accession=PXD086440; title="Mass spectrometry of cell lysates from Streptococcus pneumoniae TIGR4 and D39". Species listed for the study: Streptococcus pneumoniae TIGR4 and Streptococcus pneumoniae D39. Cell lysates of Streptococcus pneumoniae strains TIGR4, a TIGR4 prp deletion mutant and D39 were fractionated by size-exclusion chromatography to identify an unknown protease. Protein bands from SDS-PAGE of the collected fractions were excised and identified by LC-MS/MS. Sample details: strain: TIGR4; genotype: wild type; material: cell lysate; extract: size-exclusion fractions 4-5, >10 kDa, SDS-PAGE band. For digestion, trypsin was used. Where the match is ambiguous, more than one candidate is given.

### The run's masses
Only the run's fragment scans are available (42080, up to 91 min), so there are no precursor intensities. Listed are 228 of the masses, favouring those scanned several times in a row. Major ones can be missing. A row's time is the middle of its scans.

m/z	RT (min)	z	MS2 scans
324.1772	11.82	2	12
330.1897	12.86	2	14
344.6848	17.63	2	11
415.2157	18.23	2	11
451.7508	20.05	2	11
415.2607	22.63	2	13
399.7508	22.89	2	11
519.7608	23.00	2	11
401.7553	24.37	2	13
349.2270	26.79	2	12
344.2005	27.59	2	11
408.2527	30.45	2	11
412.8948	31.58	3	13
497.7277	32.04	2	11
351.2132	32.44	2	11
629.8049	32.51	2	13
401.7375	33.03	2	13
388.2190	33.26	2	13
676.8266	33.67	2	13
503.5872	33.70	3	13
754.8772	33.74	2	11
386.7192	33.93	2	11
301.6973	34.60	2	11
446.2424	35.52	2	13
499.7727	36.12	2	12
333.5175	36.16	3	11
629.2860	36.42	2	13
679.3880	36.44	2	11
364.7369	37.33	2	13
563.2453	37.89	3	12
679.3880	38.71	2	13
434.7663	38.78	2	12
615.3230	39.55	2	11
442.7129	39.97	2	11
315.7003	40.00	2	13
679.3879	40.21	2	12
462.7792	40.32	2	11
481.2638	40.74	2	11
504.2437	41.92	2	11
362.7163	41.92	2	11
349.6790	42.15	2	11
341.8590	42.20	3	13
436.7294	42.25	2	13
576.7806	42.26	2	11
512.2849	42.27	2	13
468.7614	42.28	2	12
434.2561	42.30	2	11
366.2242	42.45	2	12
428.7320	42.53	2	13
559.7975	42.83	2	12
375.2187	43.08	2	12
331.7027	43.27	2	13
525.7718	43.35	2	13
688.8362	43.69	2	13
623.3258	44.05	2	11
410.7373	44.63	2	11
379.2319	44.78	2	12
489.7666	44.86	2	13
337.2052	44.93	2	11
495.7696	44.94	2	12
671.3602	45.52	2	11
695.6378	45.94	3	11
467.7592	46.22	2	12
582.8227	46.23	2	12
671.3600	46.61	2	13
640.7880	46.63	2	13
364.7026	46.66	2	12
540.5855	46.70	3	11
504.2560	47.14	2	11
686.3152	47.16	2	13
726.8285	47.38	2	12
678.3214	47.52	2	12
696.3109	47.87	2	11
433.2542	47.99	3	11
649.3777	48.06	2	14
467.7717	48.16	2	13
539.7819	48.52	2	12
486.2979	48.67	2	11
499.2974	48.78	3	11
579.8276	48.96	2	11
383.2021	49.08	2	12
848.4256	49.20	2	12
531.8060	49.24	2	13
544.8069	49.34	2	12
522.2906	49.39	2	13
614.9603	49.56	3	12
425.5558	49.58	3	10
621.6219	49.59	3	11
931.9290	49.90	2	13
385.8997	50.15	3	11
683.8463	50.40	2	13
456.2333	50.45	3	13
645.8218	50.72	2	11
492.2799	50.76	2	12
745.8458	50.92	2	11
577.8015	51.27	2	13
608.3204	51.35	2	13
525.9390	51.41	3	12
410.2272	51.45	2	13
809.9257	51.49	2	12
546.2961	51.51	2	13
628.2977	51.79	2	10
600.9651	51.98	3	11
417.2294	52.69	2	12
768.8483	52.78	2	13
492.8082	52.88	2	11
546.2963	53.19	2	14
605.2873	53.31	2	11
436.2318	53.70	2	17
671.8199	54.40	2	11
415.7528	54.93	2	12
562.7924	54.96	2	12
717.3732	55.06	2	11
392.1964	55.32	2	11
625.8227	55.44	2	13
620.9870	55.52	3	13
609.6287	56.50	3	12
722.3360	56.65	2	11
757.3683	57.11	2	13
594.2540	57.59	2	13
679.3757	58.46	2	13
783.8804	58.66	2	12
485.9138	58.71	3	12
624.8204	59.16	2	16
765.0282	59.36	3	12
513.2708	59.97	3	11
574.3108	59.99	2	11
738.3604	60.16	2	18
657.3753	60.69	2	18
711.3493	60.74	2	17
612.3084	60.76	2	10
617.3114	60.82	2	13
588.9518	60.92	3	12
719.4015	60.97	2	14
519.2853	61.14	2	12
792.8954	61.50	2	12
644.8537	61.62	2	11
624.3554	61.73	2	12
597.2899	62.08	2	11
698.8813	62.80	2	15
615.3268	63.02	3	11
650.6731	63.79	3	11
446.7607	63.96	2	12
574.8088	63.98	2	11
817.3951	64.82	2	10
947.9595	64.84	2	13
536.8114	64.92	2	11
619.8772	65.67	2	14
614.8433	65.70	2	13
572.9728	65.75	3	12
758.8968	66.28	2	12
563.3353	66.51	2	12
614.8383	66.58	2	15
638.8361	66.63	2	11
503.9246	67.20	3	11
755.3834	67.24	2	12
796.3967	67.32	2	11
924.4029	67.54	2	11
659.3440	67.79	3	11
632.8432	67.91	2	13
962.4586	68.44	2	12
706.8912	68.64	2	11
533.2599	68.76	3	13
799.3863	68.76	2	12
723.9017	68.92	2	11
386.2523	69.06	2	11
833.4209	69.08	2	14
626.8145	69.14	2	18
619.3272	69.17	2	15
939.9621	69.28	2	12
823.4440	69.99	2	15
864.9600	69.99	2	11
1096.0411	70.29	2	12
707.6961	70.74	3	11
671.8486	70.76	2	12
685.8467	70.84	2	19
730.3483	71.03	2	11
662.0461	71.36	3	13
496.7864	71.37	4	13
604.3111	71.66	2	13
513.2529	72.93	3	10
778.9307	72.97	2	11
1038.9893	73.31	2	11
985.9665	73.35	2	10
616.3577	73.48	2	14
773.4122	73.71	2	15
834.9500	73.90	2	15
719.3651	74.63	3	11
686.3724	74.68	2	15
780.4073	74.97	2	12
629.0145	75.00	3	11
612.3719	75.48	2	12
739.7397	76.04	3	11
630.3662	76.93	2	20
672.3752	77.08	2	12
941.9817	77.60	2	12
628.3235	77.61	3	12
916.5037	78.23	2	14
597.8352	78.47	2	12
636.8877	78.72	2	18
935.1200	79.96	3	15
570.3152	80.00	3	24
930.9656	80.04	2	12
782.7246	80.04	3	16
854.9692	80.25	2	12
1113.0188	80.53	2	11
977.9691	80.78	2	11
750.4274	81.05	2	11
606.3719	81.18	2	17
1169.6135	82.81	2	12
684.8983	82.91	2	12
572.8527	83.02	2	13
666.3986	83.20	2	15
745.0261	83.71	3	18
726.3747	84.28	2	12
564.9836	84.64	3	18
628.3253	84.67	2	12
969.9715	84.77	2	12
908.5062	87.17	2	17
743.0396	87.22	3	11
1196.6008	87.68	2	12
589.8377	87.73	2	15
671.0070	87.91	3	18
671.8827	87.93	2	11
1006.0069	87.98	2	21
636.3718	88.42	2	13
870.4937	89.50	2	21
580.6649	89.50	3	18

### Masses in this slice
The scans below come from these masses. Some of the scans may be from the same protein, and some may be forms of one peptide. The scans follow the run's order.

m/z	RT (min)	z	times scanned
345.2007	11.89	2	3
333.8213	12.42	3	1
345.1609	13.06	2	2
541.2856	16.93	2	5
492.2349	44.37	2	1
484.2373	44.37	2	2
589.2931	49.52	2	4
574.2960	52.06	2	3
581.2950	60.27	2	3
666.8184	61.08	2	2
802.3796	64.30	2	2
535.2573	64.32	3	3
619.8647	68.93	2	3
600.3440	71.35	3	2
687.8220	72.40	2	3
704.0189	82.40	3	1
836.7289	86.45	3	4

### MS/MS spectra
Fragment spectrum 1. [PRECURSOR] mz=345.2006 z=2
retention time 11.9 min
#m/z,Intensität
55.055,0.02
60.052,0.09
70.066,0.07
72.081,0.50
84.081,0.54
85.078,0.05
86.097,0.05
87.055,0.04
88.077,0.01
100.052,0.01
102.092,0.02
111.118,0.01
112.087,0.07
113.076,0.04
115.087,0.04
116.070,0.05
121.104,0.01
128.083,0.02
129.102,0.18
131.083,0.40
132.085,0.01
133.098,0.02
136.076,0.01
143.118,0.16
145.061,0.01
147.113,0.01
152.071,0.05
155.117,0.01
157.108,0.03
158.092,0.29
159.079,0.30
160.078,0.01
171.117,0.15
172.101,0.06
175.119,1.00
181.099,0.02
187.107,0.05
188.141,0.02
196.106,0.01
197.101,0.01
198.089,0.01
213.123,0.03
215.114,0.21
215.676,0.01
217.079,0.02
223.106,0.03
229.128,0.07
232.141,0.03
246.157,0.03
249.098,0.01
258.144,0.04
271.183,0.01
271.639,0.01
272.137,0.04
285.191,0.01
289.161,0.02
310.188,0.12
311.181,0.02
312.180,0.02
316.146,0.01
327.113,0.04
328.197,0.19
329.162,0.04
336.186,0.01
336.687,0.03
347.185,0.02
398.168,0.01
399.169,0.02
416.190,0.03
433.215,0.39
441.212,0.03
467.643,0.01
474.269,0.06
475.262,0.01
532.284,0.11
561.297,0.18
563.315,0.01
Fragment assignments: -
Match: no peptide assigned

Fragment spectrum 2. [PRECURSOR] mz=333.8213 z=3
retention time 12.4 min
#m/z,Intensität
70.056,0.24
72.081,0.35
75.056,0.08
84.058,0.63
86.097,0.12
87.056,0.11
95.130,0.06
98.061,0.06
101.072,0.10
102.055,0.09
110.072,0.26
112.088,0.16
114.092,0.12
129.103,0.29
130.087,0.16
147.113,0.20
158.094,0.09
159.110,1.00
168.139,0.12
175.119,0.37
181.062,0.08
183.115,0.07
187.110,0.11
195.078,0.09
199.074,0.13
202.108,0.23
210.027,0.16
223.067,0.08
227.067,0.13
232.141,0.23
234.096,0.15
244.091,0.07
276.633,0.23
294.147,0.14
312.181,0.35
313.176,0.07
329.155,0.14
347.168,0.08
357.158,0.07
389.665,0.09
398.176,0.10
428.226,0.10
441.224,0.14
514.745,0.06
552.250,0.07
Fragment assignments: imm V = 72.081, imm Q = 101.072, imm E = 102.055, imm H = 110.072, imm R-NH3 = 112.088, y1-NH3+ = 158.094, a2+ = 159.110, y1+ = 175.119, b2+ = 187.110, y4-NH3++ = 276.633, y2+ = 312.181, y6-H2O++ = 398.176, y3+ = 441.224, y4-NH3+ = 552.250
Match: SVEDQEHR [very likely]
Source protein: Phospho-2-dehydro-3-deoxyheptonate aldolase (SPD_1510, A0A0H2ZNQ6)

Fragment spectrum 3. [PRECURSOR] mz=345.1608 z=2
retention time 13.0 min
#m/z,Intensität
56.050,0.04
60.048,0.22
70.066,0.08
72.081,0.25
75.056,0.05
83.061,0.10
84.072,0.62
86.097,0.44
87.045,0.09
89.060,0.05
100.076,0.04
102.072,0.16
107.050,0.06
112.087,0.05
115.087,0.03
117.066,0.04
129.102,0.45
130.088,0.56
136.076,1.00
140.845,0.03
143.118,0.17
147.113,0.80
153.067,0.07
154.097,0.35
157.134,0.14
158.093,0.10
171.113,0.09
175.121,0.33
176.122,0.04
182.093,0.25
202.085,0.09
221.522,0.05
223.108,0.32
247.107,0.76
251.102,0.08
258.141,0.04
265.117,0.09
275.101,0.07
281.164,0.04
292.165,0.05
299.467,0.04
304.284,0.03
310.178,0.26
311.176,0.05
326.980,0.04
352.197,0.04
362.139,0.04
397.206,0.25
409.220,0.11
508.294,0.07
Fragment assignments: -
Match: not identified

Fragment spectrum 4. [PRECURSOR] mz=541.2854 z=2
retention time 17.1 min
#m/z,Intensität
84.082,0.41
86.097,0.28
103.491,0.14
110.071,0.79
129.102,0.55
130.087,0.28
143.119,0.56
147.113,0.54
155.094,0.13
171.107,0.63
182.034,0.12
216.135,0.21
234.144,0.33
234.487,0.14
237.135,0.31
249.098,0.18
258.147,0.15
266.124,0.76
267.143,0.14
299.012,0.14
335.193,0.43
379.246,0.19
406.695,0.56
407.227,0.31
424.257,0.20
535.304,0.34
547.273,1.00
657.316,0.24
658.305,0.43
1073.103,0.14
Fragment assignments: imm K-NH3 = 84.082, imm L/I = 86.097, imm H = 110.071, y1-H2O+ = 129.102, y1-NH3+ = 130.087, a2+ = 143.119, y1+ = 147.113, y2-H2O+ = 216.135, y2+ = 234.144, internal-VH = 237.135, internal-HQ = 266.124, y3+ = 335.193, y7++ = 406.695, b5+ = 535.304, y5+ = 547.273, y6-H2O+ = 657.316, y6-NH3+ = 658.305
Match: GLVHQPDTSK [near certain]
Source protein: Phospho-2-dehydro-3-deoxyheptonate aldolase (SPD_1510, A0A0H2ZNQ6)

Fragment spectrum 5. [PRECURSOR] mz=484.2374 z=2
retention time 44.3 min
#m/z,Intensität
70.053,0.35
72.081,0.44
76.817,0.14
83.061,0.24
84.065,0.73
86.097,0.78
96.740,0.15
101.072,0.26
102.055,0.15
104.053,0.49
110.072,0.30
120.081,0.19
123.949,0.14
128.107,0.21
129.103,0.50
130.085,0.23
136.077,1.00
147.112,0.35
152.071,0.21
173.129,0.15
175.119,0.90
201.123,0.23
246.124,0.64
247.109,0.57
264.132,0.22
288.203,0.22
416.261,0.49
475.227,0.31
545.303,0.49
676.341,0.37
Fragment assignments: imm L/I = 86.097, a1+ = 101.072, imm E = 102.055, imm M = 104.053, imm Y = 136.077, y1+ = 175.119, a2+ = 264.132, y2+ = 288.203, y3+ = 416.261, prec-H2O++ = 475.227, y4+ = 545.303, y5+ = 676.341
Match: QYMEQIR [near certain]
Source protein: Phospho-2-dehydro-3-deoxyheptonate aldolase (SPD_1510, A0A0H2ZNQ6)

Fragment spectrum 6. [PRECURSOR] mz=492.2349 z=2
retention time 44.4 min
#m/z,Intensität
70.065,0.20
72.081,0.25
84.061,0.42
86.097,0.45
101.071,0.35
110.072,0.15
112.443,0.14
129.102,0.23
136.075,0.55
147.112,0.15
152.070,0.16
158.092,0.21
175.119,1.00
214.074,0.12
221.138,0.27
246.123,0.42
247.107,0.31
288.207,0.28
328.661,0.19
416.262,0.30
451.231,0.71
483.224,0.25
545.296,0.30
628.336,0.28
Against scan 5, this peptide measures about 16.00 Da heavier. Shared peaks include scan 5's y1+, y2+, y3+ and y4+.
Fragment assignments: imm L/I = 86.097, a1+ = 101.071, imm Y = 136.075, y1-NH3+ = 158.092, y1+ = 175.119, y2+ = 288.207, y3+ = 416.262, prec-H2O++ = 483.224, y4+ = 545.296
Match: QYM(+15.99)EQIR [near certain]
Source protein: Phospho-2-dehydro-3-deoxyheptonate aldolase (SPD_1510, A0A0H2ZNQ6)

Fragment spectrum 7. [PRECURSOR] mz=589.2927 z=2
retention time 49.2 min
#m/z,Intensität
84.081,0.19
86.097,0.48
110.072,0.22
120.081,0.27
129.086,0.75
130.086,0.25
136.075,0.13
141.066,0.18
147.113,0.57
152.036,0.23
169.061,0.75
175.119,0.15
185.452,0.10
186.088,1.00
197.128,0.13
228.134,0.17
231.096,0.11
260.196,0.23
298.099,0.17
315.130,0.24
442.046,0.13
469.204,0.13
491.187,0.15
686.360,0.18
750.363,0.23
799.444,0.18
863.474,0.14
Fragment assignments: imm K-NH3 = 84.081, imm L/I = 86.097, y1-NH3+ = 130.086, y1+ = 147.113, b2-NH3+ = 169.061, b2+ = 186.088, y2+ = 260.196, b3-NH3+ = 298.099, b3+ = 315.130, y6+ = 750.363
Match: GQEIDM(+15.99)EVIK [near certain]
Source protein: Phospho-2-dehydro-3-deoxyheptonate aldolase (SPD_1510, A0A0H2ZNQ6)

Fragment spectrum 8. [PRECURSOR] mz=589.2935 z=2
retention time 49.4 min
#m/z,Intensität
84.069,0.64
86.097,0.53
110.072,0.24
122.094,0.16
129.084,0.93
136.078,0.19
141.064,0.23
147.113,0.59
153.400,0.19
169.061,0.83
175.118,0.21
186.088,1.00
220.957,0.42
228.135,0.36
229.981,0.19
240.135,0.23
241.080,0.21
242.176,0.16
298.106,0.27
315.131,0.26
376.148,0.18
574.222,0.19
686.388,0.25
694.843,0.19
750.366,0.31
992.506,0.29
The same precursor as scan 7 and at about the same time. Shared peaks include scan 7's b2+, b3+, y1+ and y6+.
Fragment assignments: imm L/I = 86.097, y1+ = 147.113, b2-NH3+ = 169.061, b2+ = 186.088, b3-NH3+ = 298.106, b3+ = 315.131, y6+ = 750.366, y8+ = 992.506
Match: GQEIDM(+15.99)EVIK [very likely]
Source protein: Phospho-2-dehydro-3-deoxyheptonate aldolase (SPD_1510, A0A0H2ZNQ6)

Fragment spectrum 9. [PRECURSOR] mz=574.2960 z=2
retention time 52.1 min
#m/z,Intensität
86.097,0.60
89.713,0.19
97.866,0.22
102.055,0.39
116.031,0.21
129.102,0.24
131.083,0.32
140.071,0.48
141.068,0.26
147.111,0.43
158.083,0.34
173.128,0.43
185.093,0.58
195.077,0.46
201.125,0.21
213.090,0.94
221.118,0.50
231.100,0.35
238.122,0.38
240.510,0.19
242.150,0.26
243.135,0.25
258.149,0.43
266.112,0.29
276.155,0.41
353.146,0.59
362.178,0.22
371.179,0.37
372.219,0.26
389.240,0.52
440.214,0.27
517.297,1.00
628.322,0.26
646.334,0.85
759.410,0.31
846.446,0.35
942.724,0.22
Fragment assignments: imm L/I = 86.097, a1+ = 102.055, y1-H2O+ = 129.102, y1+ = 147.111, b2-H2O+ = 213.090, b2+ = 231.100, internal-GAI = 242.150, internal-LE = 243.135, y2-H2O+ = 258.149, y2+ = 276.155, y3-NH3+ = 372.219, y3+ = 389.240, y5+ = 517.297, y6-H2O+ = 628.322, y6+ = 646.334, y7+ = 759.410, y8+ = 846.446
Match: ETASLEGAIEK [near certain]
Source protein: Preprotein translocase, YajC subunit (yajC-2, A0A0H2ZP20)

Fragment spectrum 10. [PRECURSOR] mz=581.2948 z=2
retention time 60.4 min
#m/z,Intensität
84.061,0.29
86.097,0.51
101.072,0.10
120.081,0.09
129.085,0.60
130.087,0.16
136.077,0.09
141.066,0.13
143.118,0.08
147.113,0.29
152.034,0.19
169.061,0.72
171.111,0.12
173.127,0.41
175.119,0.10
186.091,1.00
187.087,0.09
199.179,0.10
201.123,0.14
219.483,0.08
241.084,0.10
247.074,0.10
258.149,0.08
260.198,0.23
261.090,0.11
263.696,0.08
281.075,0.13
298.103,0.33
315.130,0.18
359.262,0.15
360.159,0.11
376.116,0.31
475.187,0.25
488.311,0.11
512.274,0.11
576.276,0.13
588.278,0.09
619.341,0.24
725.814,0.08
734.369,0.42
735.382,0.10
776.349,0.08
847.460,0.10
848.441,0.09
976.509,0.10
Against scan 7, the neutral mass is about 16.00 Da lighter. Recurring here: that scan's b3+, y1+ and y2+. Moved by the same mass: that scan's y6+ to 734.369.
Fragment assignments: imm L/I = 86.097, imm Q = 101.072, y1-NH3+ = 130.087, y1+ = 147.113, b2-NH3+ = 169.061, y2+ = 260.198, b3-NH3+ = 298.103, b3+ = 315.130, y3+ = 359.262, internal-IDM = 360.159, internal-DME = 376.116, internal-DMEV = 475.187, y4+ = 488.311, y5+ = 619.341, y6+ = 734.369, y7+ = 847.460, y8+ = 976.509
Match: GQEIDMEVIK [near certain]
Source protein: Phospho-2-dehydro-3-deoxyheptonate aldolase (SPD_1510, A0A0H2ZNQ6)

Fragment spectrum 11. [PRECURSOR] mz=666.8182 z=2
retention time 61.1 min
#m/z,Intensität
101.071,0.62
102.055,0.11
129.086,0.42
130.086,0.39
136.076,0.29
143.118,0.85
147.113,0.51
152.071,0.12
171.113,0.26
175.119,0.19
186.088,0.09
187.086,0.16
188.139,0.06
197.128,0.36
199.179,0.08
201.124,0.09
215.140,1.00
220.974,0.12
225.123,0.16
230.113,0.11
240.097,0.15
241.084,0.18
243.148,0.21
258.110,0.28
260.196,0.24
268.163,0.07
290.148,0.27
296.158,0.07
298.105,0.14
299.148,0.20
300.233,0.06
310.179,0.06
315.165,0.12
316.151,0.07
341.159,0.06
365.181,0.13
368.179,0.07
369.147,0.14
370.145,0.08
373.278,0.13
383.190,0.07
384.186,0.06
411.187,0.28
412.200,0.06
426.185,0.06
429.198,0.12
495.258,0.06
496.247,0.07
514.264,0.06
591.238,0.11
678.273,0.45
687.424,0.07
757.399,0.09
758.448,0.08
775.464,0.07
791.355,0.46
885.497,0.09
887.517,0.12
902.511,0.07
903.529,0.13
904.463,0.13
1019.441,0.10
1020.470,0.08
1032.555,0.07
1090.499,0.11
Fragment assignments: a1+ = 102.055, y1+ = 175.119, a2+ = 215.140, b2-H2O+ = 225.123, y2+ = 290.148, b3-H2O+ = 296.158, b4-H2O+ = 411.187, b4+ = 429.198, y5+ = 591.238, y6+ = 678.273, y7+ = 791.355, y10+ = 1090.499
Match: ELADIISGEDDR [near certain]
Source protein: Phospho-2-dehydro-3-deoxyheptonate aldolase (SPD_1510, A0A0H2ZNQ6)

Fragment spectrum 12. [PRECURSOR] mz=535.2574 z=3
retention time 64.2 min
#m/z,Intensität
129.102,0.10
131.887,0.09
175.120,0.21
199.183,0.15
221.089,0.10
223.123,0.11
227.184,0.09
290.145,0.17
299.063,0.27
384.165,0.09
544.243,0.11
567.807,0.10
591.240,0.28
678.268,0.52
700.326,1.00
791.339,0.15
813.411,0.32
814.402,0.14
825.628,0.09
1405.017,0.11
Against scan 11, the neutral mass is about 271.13 Da heavier. Shared peaks include that scan's y1+, y2+, y5+ and y6+. Shifted by that mass: that scan's b4+ to 700.326 (b6+ here).
Fragment assignments: y1+ = 175.120, y2+ = 290.145, y5+ = 591.240, y6+ = 678.268, b6+ = 700.326, b7+ = 813.411
Match: DRELADIISGEDDR [very likely]
Source protein: Phospho-2-dehydro-3-deoxyheptonate aldolase (SPD_1510, A0A0H2ZNQ6)

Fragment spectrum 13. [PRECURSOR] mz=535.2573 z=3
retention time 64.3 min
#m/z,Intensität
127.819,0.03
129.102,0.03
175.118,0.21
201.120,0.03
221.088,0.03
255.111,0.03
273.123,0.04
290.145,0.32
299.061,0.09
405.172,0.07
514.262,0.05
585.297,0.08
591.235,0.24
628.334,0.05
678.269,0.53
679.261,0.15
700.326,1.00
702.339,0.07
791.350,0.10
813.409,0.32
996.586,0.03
The same precursor as scan 12 and at about the same time. Shared peaks include that scan's b6+, b7+, y1+, y2+, y5+ and y6+.
Fragment assignments: y1+ = 175.118, b2-NH3+ = 255.111, y2+ = 290.145, y3+ = 405.172, b4+ = 514.262, b5+ = 585.297, y5+ = 591.235, y6+ = 678.269, b6+ = 700.326, y7+ = 791.350, b7+ = 813.409
Match: DRELADIISGEDDR [near certain]
Source protein: Phospho-2-dehydro-3-deoxyheptonate aldolase (SPD_1510, A0A0H2ZNQ6)

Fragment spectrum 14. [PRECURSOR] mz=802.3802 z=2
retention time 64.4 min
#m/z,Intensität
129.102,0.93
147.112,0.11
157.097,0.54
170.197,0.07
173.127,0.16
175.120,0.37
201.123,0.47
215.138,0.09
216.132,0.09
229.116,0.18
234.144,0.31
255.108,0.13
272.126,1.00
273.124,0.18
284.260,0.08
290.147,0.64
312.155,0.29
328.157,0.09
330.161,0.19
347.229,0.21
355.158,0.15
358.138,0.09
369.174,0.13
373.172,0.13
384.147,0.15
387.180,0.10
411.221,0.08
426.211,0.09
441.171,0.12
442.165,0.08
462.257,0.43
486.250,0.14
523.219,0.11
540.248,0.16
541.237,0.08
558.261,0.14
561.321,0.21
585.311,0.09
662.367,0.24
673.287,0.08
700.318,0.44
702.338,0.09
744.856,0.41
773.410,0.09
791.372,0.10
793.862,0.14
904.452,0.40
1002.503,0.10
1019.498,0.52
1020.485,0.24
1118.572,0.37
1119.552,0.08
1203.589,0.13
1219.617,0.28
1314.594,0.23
Same neutral mass as scan 13, in a different charge state and at about the same time. Shared peaks include that scan's b6+, y1+ and y2+.
Fragment assignments: y1+ = 175.120, b2-NH3+ = 255.108, y2-NH3+ = 273.124, y2+ = 290.147, b3-NH3+ = 384.147, y7-H2O++ = 387.180, b6+ = 700.318, y13++ = 744.856, prec-NH3++ = 793.862, y8+ = 904.452, y11+ = 1203.589, b12+ = 1314.594
Match: DRELADIISGEDDR [very likely]
Source protein: Phospho-2-dehydro-3-deoxyheptonate aldolase (SPD_1510, A0A0H2ZNQ6)
Likely also present: GVDLTVDNQTVDLSK [z=2] - y1+ = 147.112, b2+ = 157.097, y2+ = 234.144, b3+ = 272.126, y3+ = 347.229, y4+ = 462.257, y9+ = 1019.498, y10+ = 1118.572, y11+ = 1219.617

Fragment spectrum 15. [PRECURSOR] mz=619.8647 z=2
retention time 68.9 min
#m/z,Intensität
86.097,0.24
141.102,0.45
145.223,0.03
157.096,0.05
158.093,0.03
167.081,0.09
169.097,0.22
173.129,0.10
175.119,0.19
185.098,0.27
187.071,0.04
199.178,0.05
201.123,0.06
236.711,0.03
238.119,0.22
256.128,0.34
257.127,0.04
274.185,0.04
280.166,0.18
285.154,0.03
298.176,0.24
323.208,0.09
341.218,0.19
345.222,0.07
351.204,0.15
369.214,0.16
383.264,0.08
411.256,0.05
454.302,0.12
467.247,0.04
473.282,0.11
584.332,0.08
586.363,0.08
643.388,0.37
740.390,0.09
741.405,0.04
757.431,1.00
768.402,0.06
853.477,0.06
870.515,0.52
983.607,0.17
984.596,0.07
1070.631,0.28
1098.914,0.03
Fragment assignments: imm L/I = 86.097, a2+ = 141.102, y1-NH3+ = 158.093, b2+ = 169.097, internal-SL-CO = 173.129, y1+ = 175.119, internal-SL = 201.123, b3-H2O+ = 238.119, b3+ = 256.128, y2+ = 274.185, internal-PSL-H2O = 280.166, internal-ING = 285.154, internal-PSL = 298.176, a4+ = 341.218, y3+ = 345.222, b4-H2O+ = 351.204, b4+ = 369.214, internal-PSLI = 411.256, y4+ = 473.282, y5+ = 586.363, y6+ = 643.388, y7+ = 757.431, y8+ = 870.515, y9+ = 983.607, y10+ = 1070.631
Match: APSLINGLQAVR [near certain]
Source protein: Phospho-2-dehydro-3-deoxyheptonate aldolase (SPD_1510, A0A0H2ZNQ6)

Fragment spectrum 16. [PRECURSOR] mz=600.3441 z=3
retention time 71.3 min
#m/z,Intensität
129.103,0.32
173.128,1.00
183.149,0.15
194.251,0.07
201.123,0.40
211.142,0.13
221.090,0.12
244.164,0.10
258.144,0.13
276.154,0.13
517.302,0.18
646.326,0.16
Fragment assignments: y1-H2O+ = 129.103, a2+ = 173.128, internal-LP-CO = 183.149, b2+ = 201.123, internal-LP = 211.142, y2-H2O+ = 258.144, y2+ = 276.154, y5+ = 517.302
Match: TVLPLKETASLEGAIEK [toss-up]
Source protein: Preprotein translocase, YajC subunit (yajC-2, A0A0H2ZP20), if the peptide is right

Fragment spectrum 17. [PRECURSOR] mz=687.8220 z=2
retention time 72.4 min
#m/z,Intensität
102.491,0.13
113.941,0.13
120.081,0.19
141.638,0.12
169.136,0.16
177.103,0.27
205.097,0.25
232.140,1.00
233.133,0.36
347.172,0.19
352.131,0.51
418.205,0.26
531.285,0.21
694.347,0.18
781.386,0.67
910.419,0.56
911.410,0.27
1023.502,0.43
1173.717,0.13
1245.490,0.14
Fragment assignments: imm F = 120.081, a2+ = 177.103, b2+ = 205.097, y2+ = 232.140, y3+ = 347.172, b3+ = 352.131, y4+ = 418.205, y5+ = 531.285, y6+ = 694.347, y7+ = 781.386, y8+ = 910.419, y9+ = 1023.502
Match: GFM(+15.99)IESYLADGR [near certain]
Source protein: Phospho-2-dehydro-3-deoxyheptonate aldolase (SPD_1510, A0A0H2ZNQ6)

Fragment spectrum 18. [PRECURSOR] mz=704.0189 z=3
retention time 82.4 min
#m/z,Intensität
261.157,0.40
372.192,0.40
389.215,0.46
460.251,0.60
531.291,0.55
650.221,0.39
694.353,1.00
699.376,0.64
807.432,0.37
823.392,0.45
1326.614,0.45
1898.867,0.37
Fragment assignments: y2+ = 261.157, y3-NH3+ = 372.192, y3+ = 389.215, y4+ = 460.251, y5+ = 531.291, y6+ = 694.353, y7+ = 807.432, b9-NH3+ = 823.392
Match: NPTSGNLGVMFNAIYAAQNK [very likely]
Source protein: Phospho-2-dehydro-3-deoxyheptonate aldolase (SPD_1510, A0A0H2ZNQ6)

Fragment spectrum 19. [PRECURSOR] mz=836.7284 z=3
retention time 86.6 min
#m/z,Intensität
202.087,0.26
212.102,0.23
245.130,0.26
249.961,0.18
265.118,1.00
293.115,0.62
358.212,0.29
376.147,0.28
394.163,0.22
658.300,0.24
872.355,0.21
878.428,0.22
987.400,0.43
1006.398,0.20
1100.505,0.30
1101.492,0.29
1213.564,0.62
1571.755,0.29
Fragment assignments: internal-NP = 212.102, internal-PF = 245.130, a2+ = 265.118, b2+ = 293.115, internal-PFI = 358.212, b3-H2O+ = 376.147, b3+ = 394.163, y10+ = 1100.505
Match: YETMGLENPFILIDTNHDNSGK [toss-up]
Source protein: Phospho-2-dehydro-3-deoxyheptonate aldolase (SPD_1510, A0A0H2ZNQ6), if the peptide is right

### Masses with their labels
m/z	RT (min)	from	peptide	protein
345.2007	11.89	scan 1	unknown	-
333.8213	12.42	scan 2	SVEDQEHR	Phospho-2-dehydro-3-deoxyheptonate aldolase (A0A0H2ZNQ6)
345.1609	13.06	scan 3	unknown	-
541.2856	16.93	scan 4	GLVHQPDTSK	Phospho-2-dehydro-3-deoxyheptonate aldolase (A0A0H2ZNQ6)
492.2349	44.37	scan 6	QYM(+15.99)EQIR	Phospho-2-dehydro-3-deoxyheptonate aldolase (A0A0H2ZNQ6)
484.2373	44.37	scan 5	QYMEQIR	Phospho-2-dehydro-3-deoxyheptonate aldolase (A0A0H2ZNQ6)
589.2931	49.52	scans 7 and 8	GQEIDM(+15.99)EVIK	Phospho-2-dehydro-3-deoxyheptonate aldolase (A0A0H2ZNQ6)
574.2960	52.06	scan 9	ETASLEGAIEK	yajC-2
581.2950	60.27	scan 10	GQEIDMEVIK	Phospho-2-dehydro-3-deoxyheptonate aldolase (A0A0H2ZNQ6)
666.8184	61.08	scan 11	ELADIISGEDDR	Phospho-2-dehydro-3-deoxyheptonate aldolase (A0A0H2ZNQ6)
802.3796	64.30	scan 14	DRELADIISGEDDR	Phospho-2-dehydro-3-deoxyheptonate aldolase (A0A0H2ZNQ6)
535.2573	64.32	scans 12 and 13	DRELADIISGEDDR	Phospho-2-dehydro-3-deoxyheptonate aldolase (A0A0H2ZNQ6)
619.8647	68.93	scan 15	APSLINGLQAVR	Phospho-2-dehydro-3-deoxyheptonate aldolase (A0A0H2ZNQ6)
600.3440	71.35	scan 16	TVLPLKETASLEGAIEK (uncertain)	yajC-2, if the peptide is right
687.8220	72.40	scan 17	GFM(+15.99)IESYLADGR	Phospho-2-dehydro-3-deoxyheptonate aldolase (A0A0H2ZNQ6)
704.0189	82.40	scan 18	NPTSGNLGVMFNAIYAAQNK	Phospho-2-dehydro-3-deoxyheptonate aldolase (A0A0H2ZNQ6)
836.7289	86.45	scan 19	YETMGLENPFILIDTNHDNSGK (uncertain)	Phospho-2-dehydro-3-deoxyheptonate aldolase (A0A0H2ZNQ6), if the peptide is right

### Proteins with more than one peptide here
- Scans 2, 4, 5, 6, 7, 8, 10, 11, 12, 13, 14, 15, 17 and 18: 9 peptides of Phospho-2-dehydro-3-deoxyheptonate aldolase (SPD_1510, A0A0H2ZNQ6). These scans cover residues 7-16, 33-46, 100-121, 161-168, 182-201, 271-277 and 298-309 of its 343 residues. Scan 19 may belong here too.